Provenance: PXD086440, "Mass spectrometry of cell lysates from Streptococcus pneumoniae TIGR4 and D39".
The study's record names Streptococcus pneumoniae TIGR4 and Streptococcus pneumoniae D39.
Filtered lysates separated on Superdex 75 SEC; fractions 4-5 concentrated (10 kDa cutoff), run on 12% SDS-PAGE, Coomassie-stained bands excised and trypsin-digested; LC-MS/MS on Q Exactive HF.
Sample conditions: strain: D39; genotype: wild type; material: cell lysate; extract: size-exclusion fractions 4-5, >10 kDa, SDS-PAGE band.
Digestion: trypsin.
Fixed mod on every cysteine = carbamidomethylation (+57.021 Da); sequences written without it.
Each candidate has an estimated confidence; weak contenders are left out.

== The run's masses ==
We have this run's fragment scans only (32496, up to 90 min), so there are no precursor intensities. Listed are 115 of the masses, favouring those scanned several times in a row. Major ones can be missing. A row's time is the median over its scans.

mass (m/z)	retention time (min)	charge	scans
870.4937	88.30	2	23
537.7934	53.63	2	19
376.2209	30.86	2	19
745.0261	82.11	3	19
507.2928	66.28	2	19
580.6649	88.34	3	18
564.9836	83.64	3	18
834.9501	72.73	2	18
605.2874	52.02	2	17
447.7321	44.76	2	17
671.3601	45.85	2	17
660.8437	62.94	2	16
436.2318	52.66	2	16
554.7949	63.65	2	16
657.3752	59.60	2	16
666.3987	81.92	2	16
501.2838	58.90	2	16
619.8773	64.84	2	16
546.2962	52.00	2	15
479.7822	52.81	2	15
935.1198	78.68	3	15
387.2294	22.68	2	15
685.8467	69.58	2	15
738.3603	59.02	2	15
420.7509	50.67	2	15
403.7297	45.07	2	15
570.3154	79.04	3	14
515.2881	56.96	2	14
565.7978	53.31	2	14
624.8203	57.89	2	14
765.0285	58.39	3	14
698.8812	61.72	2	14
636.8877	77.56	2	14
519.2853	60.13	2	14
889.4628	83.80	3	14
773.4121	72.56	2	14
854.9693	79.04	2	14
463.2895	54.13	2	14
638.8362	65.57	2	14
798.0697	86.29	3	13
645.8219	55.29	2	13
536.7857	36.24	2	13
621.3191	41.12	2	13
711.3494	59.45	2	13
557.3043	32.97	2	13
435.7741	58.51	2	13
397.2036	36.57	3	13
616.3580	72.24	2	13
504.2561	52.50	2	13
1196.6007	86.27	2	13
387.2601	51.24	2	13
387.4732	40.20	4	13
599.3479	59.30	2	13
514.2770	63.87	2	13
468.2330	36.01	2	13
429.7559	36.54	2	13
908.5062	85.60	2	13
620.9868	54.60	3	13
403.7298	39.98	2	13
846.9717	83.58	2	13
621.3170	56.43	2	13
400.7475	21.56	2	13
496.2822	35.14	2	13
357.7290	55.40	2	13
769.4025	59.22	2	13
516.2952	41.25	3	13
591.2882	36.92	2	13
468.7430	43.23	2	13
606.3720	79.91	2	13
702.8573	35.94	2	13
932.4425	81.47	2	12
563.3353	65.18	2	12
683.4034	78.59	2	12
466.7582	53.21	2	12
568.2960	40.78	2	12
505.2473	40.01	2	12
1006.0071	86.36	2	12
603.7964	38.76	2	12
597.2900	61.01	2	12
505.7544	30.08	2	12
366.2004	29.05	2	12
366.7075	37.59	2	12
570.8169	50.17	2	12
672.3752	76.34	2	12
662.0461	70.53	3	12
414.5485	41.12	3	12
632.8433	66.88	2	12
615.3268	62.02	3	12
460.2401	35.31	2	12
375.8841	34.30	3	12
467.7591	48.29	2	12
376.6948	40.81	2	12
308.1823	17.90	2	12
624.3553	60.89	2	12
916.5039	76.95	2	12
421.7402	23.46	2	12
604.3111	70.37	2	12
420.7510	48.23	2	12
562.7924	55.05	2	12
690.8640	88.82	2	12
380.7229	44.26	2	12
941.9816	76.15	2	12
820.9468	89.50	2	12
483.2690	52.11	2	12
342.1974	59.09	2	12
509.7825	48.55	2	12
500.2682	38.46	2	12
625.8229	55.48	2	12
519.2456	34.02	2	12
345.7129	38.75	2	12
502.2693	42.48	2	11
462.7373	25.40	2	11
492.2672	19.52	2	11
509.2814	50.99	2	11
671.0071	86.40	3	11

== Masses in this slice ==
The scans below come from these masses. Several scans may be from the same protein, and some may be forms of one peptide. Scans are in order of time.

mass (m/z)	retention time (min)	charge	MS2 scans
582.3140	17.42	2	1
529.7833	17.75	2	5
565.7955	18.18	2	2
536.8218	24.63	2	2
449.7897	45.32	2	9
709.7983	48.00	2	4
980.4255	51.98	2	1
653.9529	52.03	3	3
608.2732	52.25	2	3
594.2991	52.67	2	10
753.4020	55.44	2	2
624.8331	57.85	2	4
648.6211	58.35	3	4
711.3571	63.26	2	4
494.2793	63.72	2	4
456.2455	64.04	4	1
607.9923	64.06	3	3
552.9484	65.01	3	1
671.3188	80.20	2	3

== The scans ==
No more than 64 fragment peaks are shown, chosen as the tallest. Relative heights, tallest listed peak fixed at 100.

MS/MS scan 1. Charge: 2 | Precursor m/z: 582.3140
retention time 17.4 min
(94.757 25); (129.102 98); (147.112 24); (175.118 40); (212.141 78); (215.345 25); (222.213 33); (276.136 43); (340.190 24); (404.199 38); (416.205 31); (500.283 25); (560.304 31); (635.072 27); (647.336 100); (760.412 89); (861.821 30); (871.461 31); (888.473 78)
Match: M[+15.9949]KQLSSAQVR
Confidence in the match: 0.80
What each peak is:
y1 175.118
b2 276.136
b3 404.199
y9-NH3++ 500.283
y6 647.336
y8-NH3 871.461
y8 888.473

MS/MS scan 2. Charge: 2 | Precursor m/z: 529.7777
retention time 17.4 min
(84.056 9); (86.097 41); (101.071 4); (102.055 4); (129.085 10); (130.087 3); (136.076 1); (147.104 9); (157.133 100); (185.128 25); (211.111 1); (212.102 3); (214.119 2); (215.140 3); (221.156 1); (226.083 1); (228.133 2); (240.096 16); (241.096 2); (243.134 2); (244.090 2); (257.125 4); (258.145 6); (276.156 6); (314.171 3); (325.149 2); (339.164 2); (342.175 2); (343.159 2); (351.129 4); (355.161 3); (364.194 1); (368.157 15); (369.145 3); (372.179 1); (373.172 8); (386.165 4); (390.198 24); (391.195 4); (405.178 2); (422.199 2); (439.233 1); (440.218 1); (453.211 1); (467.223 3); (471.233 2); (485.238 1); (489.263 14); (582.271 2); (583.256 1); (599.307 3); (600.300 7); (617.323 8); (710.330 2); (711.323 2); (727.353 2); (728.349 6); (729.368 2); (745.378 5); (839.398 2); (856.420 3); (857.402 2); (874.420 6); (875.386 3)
Match: AIEQQVNEK
Confidence in the match: 0.99
What each peak is:
L/I immonium 86.097
Q immonium 101.071
E immonium 102.055
y1-NH3 130.087
a2 157.133
b2 185.128
VN internal 214.119
IE-CO internal 215.140
NE-H2O internal 226.083
QV internal 228.133
IE internal 243.134
NE internal 244.090
QQ internal 257.125
y2-H2O 258.145
y2 276.156
b3 314.171
VNE-H2O internal 325.149
QVN internal 342.175
VNE internal 343.159
y6-H2O++ 364.194
EQQ-H2O internal 368.157
y3-NH3 373.172
EQQ internal 386.165
y3 390.198
y4 489.263
y5-H2O 599.307
y5-NH3 600.300
y5 617.323
y6-NH3 728.349
y6 745.378
y7-H2O 856.420
y7-NH3 857.402
y7 874.420

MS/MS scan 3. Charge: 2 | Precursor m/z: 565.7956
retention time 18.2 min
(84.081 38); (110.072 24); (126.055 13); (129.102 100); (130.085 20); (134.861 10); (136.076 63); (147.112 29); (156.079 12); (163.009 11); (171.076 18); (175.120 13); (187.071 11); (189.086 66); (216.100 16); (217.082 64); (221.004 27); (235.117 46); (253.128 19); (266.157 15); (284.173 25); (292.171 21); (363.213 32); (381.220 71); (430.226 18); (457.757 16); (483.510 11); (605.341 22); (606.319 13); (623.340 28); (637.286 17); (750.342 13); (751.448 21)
Match: SEYKELPHK
Confidence in the match: 0.99
What each peak is:
K-NH3 immonium 84.081
H immonium 110.072
y1-H2O 129.102
y1-NH3 130.085
Y immonium 136.076
y1 147.112
a2 189.086
b2 217.082
PH internal 235.117
y2 284.173
y3-H2O 363.213
y3 381.220
y7++ 457.757
y5-H2O 605.341
y5-NH3 606.319
y5 623.340
b5 637.286
y6 751.448

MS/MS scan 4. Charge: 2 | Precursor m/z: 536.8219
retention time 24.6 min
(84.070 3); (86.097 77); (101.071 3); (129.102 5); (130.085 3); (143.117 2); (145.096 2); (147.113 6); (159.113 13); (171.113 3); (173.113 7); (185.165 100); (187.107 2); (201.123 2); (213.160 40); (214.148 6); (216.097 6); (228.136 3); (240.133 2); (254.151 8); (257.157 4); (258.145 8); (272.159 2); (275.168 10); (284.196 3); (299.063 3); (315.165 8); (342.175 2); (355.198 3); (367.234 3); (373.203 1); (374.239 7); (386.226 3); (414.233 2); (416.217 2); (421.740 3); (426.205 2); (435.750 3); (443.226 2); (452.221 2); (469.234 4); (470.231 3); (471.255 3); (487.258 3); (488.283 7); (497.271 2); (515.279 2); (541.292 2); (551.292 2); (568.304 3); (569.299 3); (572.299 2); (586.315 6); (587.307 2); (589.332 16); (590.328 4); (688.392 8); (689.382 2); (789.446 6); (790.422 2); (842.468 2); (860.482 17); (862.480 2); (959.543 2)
Match: IVATVTNVQK
Confidence in the match: 0.99
What each peak is:
L/I immonium 86.097
Q immonium 101.071
y1-H2O 129.102
y1-NH3 130.085
VA-CO internal 143.117
y1 147.113
VA internal 171.113
a2 185.165
TV internal 201.123
b2 213.160
TN internal 216.097
VQ internal 228.136
VAT-H2O internal 254.151
y2-NH3 258.145
VAT internal 272.159
y2 275.168
b3 284.196
VTN internal 315.165
NVQ internal 342.175
b4-H2O 367.234
y3 374.239
y7-H2O++ 386.226
VTNV internal 414.233
y8-H2O++ 421.740
TNVQ internal 443.226
y4-NH3 471.255
y4 488.283
y5-NH3 572.299
y5 589.332
y6 688.392
y7 789.446
y8-H2O 842.468
y8 860.482
y9 959.543

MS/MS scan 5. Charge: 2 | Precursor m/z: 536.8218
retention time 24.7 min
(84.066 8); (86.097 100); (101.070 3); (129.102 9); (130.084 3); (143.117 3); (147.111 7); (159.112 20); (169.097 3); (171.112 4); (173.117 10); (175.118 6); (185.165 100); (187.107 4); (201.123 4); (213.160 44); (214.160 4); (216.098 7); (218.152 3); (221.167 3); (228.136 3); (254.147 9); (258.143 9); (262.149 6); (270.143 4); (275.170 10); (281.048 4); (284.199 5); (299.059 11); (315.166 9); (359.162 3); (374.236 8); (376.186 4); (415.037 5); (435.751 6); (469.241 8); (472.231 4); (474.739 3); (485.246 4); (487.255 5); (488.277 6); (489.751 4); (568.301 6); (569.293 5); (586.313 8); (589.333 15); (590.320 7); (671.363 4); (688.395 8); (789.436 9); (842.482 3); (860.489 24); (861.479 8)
Same precursor as scan 4 and at about the same time. Shared peaks include scan 4's y1, y2, y3, y4, y5, y6, y7 and y8.
Match: IVATVTNVQK
Confidence in the match: 0.99
What each peak is:
L/I immonium 86.097
Q immonium 101.070
y1-H2O 129.102
y1-NH3 130.084
VA-CO internal 143.117
y1 147.111
VA internal 171.112
a2 185.165
TV internal 201.123
b2 213.160
TN internal 216.098
y2-NH3 258.143
y2 275.170
b3 284.199
VTN internal 315.166
y3 374.236
y4 488.277
y5 589.333
y6-NH3 671.363
y6 688.395
y7 789.436
y8-H2O 842.482
y8 860.489

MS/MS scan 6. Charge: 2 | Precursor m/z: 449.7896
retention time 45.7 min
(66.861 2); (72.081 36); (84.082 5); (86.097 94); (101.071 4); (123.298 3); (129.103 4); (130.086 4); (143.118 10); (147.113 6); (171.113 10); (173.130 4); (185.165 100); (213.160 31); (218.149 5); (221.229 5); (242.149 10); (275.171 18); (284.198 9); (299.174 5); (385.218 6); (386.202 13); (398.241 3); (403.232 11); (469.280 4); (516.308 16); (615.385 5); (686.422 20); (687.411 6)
Match: LVAVIQGAK
Confidence in the match: 0.99
What each peak is:
V immonium 72.081
K-NH3 immonium 84.082
L/I immonium 86.097
Q immonium 101.071
y1-H2O 129.103
y1-NH3 130.086
VA-CO internal 143.118
y1 147.113
VA internal 171.113
a2 185.165
b2 213.160
y2 218.149
IQ internal 242.149
y3 275.171
b3 284.198
IQG internal 299.174
y4-H2O 385.218
y4-NH3 386.202
VIQG internal 398.241
y4 403.232
y6 615.385
y7 686.422

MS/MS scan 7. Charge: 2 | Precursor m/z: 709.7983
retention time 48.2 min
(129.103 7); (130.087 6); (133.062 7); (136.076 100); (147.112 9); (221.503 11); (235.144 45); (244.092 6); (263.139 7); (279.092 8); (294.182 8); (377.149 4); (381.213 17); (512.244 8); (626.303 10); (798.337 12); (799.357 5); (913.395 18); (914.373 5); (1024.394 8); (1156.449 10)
Match: VYDQDGDNMSFK
Confidence in the match: 0.99
What each peak is:
y1-H2O 129.103
y1-NH3 130.087
Y immonium 136.076
y1 147.112
a2 235.144
DQ internal 244.092
b2 263.139
y2 294.182
y3 381.213
y4 512.244
y5 626.303
y7 798.337
y9-NH3 1024.394
y10 1156.449

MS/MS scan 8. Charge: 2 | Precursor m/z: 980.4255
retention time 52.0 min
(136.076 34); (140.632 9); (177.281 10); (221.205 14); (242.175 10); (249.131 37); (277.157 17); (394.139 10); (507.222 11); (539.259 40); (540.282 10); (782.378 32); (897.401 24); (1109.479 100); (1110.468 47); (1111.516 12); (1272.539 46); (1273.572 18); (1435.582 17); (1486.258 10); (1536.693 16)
Match: LYM[+15.9949]TYYPDDKDSYNR
Confidence in the match: 0.90
What each peak is:
Y immonium 136.076
b2 277.157
b4-H2O 507.222
y4 539.259
y6 782.378
y7 897.401
y9 1109.479
y10 1272.539

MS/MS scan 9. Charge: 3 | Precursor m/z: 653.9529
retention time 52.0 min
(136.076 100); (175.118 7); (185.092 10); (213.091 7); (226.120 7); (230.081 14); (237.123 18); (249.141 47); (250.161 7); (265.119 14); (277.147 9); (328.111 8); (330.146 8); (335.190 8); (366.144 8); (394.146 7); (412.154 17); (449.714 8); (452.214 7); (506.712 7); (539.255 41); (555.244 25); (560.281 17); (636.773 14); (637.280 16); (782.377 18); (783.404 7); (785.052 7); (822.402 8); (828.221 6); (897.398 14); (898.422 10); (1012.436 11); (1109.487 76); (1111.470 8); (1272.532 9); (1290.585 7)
Same neutral mass as scan 8, at another charge and at about the same time. The peaks in common include that scan's y4, y6, y7, y9 and y10.
Match: LYM[+15.9949]TYYPDDKDSYNR
Confidence in the match: 0.99
What each peak is:
Y immonium 136.076
y1 175.118
TY-CO internal 237.123
TY internal 265.119
PDD internal 328.111
YM[+15.9949]T internal 412.154
y3 452.214
y8++ 506.712
y4 539.255
y9++ 555.244
y10++ 636.773
y10++ isotope 637.280
y6 782.377
y7 897.398
y8 1012.436
y9 1109.487
y10 1272.532

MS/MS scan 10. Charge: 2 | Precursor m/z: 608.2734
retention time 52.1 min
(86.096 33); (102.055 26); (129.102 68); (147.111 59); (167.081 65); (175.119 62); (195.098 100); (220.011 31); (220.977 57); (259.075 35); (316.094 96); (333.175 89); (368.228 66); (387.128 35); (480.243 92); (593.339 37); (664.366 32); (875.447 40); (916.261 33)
Match: EM[+15.9949]GAM[+15.9949]ALFGEK
Confidence in the match: 0.99
What each peak is:
L/I immonium 86.096
a1 102.055
y1-H2O 129.102
y1 147.111
b2-H2O 259.075
b3-H2O 316.094
y3 333.175
b4-H2O 387.128
y4 480.243
y5 593.339
y6 664.366

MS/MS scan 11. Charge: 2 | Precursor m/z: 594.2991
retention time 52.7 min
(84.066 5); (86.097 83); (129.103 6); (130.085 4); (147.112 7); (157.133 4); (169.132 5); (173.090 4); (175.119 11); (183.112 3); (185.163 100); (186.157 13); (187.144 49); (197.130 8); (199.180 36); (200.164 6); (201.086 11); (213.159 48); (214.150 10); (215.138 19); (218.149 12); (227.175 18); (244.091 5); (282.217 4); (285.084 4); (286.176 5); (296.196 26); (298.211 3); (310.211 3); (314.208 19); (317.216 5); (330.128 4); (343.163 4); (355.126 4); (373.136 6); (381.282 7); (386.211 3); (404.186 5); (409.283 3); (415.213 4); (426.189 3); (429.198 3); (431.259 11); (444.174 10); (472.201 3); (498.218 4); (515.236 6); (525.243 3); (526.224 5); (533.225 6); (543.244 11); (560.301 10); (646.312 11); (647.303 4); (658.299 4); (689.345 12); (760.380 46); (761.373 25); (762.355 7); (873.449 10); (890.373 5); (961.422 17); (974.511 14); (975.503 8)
Match: LLAEDIENDR
Confidence in the match: 0.99
What each peak is:
L/I immonium 86.097
y1 175.119
a2 199.180
b2 227.175
b3 298.211
y3 404.186
LAED internal 429.198
y8-H2O++ 472.201
y4 533.225
y5 646.312
y7 890.373
y8 961.422
Probably mixed in: VLTIAEENVAK, 2+, precursor 593.84. Ions: y1 147.112, b2 213.159, y2 218.149, b3 314.208, y3 317.216, y4 431.259, y5 560.301, y6 689.345, y7 760.380, y9 974.511

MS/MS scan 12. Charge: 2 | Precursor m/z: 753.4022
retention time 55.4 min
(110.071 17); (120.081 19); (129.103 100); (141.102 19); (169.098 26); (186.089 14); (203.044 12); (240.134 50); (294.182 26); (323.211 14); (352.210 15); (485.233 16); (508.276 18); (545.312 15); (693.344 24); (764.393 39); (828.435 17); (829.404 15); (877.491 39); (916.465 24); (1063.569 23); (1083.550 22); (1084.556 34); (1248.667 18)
Match: EKGQSVIAGQDVFK
Confidence in the match: 0.99
What each peak is:
F immonium 120.081
y1-H2O 129.103
GQ internal 186.089
b2-H2O 240.134
y2 294.182
y4 508.276
y6 693.344
y7 764.393
y8 877.491
y10 1063.569
y12 1248.667

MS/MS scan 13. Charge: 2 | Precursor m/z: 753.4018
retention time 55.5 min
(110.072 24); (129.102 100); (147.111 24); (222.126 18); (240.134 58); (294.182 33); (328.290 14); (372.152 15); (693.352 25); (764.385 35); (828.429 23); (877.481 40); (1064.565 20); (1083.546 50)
Same precursor as scan 12 and at about the same time. Recurring here: scan 12's y2, y6, y7 and y8.
Match: EKGQSVIAGQDVFK
Confidence in the match: 0.90
What each peak is:
y1-H2O 129.102
y1 147.111
b2-H2O 240.134
y2 294.182
y6 693.352
y7 764.385
y8 877.481

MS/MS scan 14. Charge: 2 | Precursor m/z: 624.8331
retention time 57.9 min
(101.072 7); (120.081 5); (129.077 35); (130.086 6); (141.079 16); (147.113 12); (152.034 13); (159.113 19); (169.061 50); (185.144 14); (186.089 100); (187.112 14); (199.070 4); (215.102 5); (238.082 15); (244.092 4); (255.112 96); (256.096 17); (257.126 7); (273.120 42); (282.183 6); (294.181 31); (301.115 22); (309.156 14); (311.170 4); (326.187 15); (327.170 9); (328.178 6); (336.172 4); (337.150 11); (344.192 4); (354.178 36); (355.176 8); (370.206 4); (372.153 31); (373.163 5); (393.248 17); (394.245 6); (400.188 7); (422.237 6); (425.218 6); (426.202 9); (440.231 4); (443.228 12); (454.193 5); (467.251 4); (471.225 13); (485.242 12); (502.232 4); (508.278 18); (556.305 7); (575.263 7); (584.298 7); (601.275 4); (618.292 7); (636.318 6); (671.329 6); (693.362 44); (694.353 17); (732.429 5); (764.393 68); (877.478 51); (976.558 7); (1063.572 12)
Against scan 13, the neutral mass is about 257.14 Da lighter. Shared peaks include that scan's y1, y2, y6, y7 and y8.
Match: GQSVIAGQDVFK
Confidence in the match: 0.99
What each peak is:
Q immonium 101.072
F immonium 120.081
y1-NH3 130.086
y1 147.113
b2-NH3 169.061
b2 186.089
DV internal 215.102
QD internal 244.092
b3-H2O 255.112
b3-NH3 256.096
AGQ internal 257.126
b3 273.120
y2 294.181
GQD internal 301.115
b4-H2O 354.178
IAGQ internal 370.206
AGQD internal 372.153
y3 393.248
y4 508.278
b6 556.305
y6 693.362
y7 764.393
y8 877.478
y9 976.558
y10 1063.572

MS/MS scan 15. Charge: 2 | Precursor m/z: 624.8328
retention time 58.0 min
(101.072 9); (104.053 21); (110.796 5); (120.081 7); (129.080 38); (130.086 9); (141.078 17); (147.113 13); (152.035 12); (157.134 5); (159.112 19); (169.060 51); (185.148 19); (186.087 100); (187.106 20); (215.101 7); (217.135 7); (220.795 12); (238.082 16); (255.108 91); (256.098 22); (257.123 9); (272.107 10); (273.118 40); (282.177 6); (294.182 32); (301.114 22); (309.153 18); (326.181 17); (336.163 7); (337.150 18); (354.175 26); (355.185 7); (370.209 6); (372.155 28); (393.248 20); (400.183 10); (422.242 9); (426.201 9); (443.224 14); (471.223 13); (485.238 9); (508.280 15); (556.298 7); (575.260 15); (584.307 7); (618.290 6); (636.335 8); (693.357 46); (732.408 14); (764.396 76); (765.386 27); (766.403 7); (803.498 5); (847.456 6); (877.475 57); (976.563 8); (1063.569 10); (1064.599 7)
The same precursor as scan 14 and at about the same time. Shared peaks include scan 14's y2, y3, y4, y6, y7, y8, y9 and y10.
Match: GQSVIAGQDVFK
Confidence in the match: 0.99
What each peak is:
Q immonium 101.072
F immonium 120.081
y1-NH3 130.086
y1 147.113
SV-CO internal 159.112
b2-NH3 169.060
b2 186.087
SV internal 187.106
DV internal 215.101
b3-H2O 255.108
AGQ internal 257.123
b3 273.118
y2 294.182
GQD internal 301.114
b4-H2O 354.175
IAGQ internal 370.209
y3 393.248
GQDV internal 400.183
y4 508.280
b6 556.298
y5 636.335
y6 693.357
y7 764.396
y8 877.475
y9 976.563
y10 1063.569

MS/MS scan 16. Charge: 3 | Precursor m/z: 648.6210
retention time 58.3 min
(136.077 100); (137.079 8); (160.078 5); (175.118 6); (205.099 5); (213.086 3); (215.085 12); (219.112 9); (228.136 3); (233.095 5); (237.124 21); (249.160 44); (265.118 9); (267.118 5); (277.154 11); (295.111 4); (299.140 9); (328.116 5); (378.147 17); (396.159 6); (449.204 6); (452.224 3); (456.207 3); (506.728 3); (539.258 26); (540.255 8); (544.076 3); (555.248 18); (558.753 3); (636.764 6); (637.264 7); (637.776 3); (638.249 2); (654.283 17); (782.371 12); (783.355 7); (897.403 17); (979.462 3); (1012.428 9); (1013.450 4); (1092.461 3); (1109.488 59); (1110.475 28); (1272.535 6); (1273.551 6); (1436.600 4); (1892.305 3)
Against scan 8, this peptide measures about 16.00 Da lighter. The peaks in common include scan 8's b2, y4, y6, y7, y9 and y10.
Match: LYMTYYPDDKDSYNR
Confidence in the match: 0.99
What each peak is:
Y immonium 136.077
Y immonium isotope 137.079
y1 175.118
MT-CO internal 205.099
PD internal 213.086
MT-H2O internal 215.085
MT internal 233.095
TY-CO internal 237.124
a2 249.160
TY internal 265.118
YM-CO internal 267.118
b2 277.154
YM internal 295.111
PDD internal 328.116
YMT-H2O internal 378.147
YMT internal 396.159
y7++ 449.204
y3 452.224
PDDK internal 456.207
y4 539.258
y9++ 555.248
y5-NH3 637.264
y5 654.283
y6 782.371
y7 897.403
y8 1012.428
y9-NH3 1092.461
y9 1109.488
y10 1272.535
b10-NH3 1273.551

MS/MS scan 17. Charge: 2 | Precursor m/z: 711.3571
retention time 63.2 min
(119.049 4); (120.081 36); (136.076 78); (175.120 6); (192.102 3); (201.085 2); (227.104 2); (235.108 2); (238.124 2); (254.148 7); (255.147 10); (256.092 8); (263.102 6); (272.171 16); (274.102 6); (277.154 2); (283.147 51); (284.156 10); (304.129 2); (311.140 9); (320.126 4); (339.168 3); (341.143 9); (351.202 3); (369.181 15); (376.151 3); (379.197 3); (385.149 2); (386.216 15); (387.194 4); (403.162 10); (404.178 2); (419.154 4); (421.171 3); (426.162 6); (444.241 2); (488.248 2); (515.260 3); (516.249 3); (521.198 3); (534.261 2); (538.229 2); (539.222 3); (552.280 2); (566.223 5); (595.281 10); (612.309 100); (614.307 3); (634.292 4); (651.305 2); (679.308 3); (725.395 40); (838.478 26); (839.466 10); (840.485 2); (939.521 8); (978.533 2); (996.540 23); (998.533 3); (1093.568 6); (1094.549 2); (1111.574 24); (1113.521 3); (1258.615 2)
Match: YFDGTIIPENPR
Confidence in the match: 0.99
What each peak is:
F immonium 120.081
Y immonium 136.076
y1 175.120
PE internal 227.104
FD-CO internal 235.108
y2-NH3 255.147
DGT-H2O internal 256.092
FD internal 263.102
y2 272.171
DGT internal 274.102
a2 283.147
b2 311.140
FDG internal 320.126
PEN internal 341.143
y3-NH3 369.181
y3 386.216
FDGT internal 421.171
b3 426.162
y4 515.260
b5-H2O 566.223
y5-NH3 595.281
y5 612.309
b6-H2O 679.308
y6 725.395
y7 838.478
y8 939.521
y9-H2O 978.533
y9 996.540
y10-H2O 1093.568
y10-NH3 1094.549
y10 1111.574

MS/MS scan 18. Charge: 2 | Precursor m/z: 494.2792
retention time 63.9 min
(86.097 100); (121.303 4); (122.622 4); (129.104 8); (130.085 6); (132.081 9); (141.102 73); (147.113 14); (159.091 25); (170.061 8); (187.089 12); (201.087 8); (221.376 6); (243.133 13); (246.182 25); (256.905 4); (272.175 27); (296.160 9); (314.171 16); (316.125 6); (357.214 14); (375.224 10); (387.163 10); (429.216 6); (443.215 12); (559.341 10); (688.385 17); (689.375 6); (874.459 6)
Match: IWEALEVK
Confidence in the match: 0.99
What each peak is:
L/I immonium 86.097
y1-H2O 129.104
y1-NH3 130.085
y1 147.113
W immonium 159.091
EA internal 201.087
LE internal 243.133
y2 246.182
a2 272.175
EAL-H2O internal 296.160
EAL internal 314.171
y3-H2O 357.214
y3 375.224
b3 429.216
EALE internal 443.215
y5 559.341
y6 688.385
y7 874.459

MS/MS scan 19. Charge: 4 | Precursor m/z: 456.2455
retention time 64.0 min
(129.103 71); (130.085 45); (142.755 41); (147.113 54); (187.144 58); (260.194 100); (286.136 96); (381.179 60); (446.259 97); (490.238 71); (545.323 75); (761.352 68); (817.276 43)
Match: TLHSGQHFAQGIVADLK
Confidence in the match: 0.90
What each peak is:
y1-H2O 129.103
y1-NH3 130.085
y1 147.113
a2 187.144
y2 260.194
VAD internal 286.136
b7++ 381.179
y4 446.259
b9++ 490.238
y5 545.323
b7 761.352

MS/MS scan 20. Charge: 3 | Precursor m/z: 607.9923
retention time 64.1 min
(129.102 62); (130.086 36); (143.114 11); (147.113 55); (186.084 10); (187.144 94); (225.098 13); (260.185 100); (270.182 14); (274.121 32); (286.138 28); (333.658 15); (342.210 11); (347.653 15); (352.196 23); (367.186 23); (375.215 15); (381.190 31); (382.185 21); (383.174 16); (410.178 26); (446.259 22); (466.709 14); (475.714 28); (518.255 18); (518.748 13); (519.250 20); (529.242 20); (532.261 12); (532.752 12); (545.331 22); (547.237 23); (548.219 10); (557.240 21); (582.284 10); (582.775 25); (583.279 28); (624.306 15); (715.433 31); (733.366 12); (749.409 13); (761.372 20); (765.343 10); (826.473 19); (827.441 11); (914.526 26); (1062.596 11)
Same neutral mass as scan 19, at another charge and at about the same time. Shared peaks include scan 19's y1, y4 and y5.
Match: TLHSGQHFAQGIVADLK
Confidence in the match: 0.99
What each peak is:
y1-H2O 129.102
y1-NH3 130.086
y1 147.113
a2 187.144
GIV internal 270.182
VAD internal 286.138
b3 352.196
b7++ 381.190
HSGQ internal 410.178
y4 446.259
y5 545.331
b11++ 582.775
b11++ isotope 583.279
b6 624.306
y7 715.433
a7 733.366
b7 761.372
y8-NH3 826.473
y9 914.526

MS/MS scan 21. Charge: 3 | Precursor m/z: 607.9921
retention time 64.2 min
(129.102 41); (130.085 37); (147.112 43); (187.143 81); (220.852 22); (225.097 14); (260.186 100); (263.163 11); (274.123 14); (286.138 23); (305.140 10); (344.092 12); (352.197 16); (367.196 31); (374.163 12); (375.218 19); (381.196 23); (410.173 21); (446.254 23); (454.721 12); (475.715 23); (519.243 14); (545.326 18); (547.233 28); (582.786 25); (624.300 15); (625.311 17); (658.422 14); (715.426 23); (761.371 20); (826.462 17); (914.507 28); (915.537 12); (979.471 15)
The same precursor as scan 20 and at about the same time. Recurring here: that scan's b3, b6, b7, b11++, y1, y4, y5 and y7.
Match: TLHSGQHFAQGIVADLK
Confidence in the match: 0.99
What each peak is:
y1-H2O 129.102
y1-NH3 130.085
y1 147.112
a2 187.143
HS internal 225.097
VAD internal 286.138
b3 352.197
y3 375.218
y4 446.254
b8++ 454.721
y5 545.326
b11++ 582.786
b6 624.300
y6 658.422
y7 715.426
b7 761.371
y8-NH3 826.462
b9 979.471

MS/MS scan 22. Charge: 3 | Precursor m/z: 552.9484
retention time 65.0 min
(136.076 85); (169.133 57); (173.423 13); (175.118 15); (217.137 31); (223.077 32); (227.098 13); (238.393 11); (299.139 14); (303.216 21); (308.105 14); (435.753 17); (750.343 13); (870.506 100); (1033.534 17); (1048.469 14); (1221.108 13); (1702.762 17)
Match: IMESYYPEVLEKR
Confidence in the match: 0.90
What each peak is:
Y immonium 136.076
y1 175.118
a2 217.137
y2 303.216
y7++ 435.753
y7 870.506

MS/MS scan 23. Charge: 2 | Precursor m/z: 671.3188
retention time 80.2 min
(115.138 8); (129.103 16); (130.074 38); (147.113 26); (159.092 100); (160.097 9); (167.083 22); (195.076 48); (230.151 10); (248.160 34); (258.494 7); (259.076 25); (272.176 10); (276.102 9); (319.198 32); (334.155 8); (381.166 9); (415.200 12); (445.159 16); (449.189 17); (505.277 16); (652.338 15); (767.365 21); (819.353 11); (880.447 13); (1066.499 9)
Match: QM[+15.9949]WLDFWATK
Confidence in the match: 0.99
What each peak is:
y1-H2O 129.103
y1 147.113
W immonium 159.092
W immonium isotope 160.097
y2-H2O 230.151
y2 248.160
b2-NH3 259.076
b2 276.102
y3 319.198
FW internal 334.155
WLD internal 415.200
b3-NH3 445.159
y4 505.277
y5 652.338
y6 767.365
b6-H2O 819.353
y7 880.447

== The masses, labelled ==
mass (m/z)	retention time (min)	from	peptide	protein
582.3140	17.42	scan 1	M[+15.9949]KQLSSAQVR (uncertain)	alaS, if the peptide is right
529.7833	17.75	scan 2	AIEQQVNEK	alaS
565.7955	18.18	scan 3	SEYKELPHK	alaS
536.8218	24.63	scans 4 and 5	IVATVTNVQK	alaS
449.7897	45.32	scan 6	LVAVIQGAK	alaS
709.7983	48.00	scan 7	VYDQDGDNMSFK	alaS
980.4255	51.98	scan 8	LYM[+15.9949]TYYPDDKDSYNR	alaS
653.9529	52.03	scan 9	LYM[+15.9949]TYYPDDKDSYNR	alaS
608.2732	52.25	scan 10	EM[+15.9949]GAM[+15.9949]ALFGEK	alaS
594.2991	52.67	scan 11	LLAEDIENDR	alaS
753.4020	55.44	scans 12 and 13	EKGQSVIAGQDVFK	alaS
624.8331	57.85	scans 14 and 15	GQSVIAGQDVFK	alaS
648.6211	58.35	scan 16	LYMTYYPDDKDSYNR	alaS
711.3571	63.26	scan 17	YFDGTIIPENPR	alaS
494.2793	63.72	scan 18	IWEALEVK	alaS
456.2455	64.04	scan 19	TLHSGQHFAQGIVADLK	alaS
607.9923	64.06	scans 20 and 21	TLHSGQHFAQGIVADLK	alaS
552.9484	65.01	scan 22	IMESYYPEVLEKR	alaS
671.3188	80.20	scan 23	QM[+15.9949]WLDFWATK	alaS

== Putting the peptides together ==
- Scans 2, 3, 4, 5, 6, 7, 8, 9, 10, 11, 12, 13, 14, 15, 16, 17, 18, 19, 20, 21, 22 and 23: 15 peptides of Alanine--tRNA ligase (alaS, Q04JW5). These scans cover residues 11-20, 51-62, 125-139, 188-197, 218-226, 237-245, 267-278, 337-349, 366-396, 520-529, 614-630 and 641-651 of its 872 residues. Scan 1 may belong here too.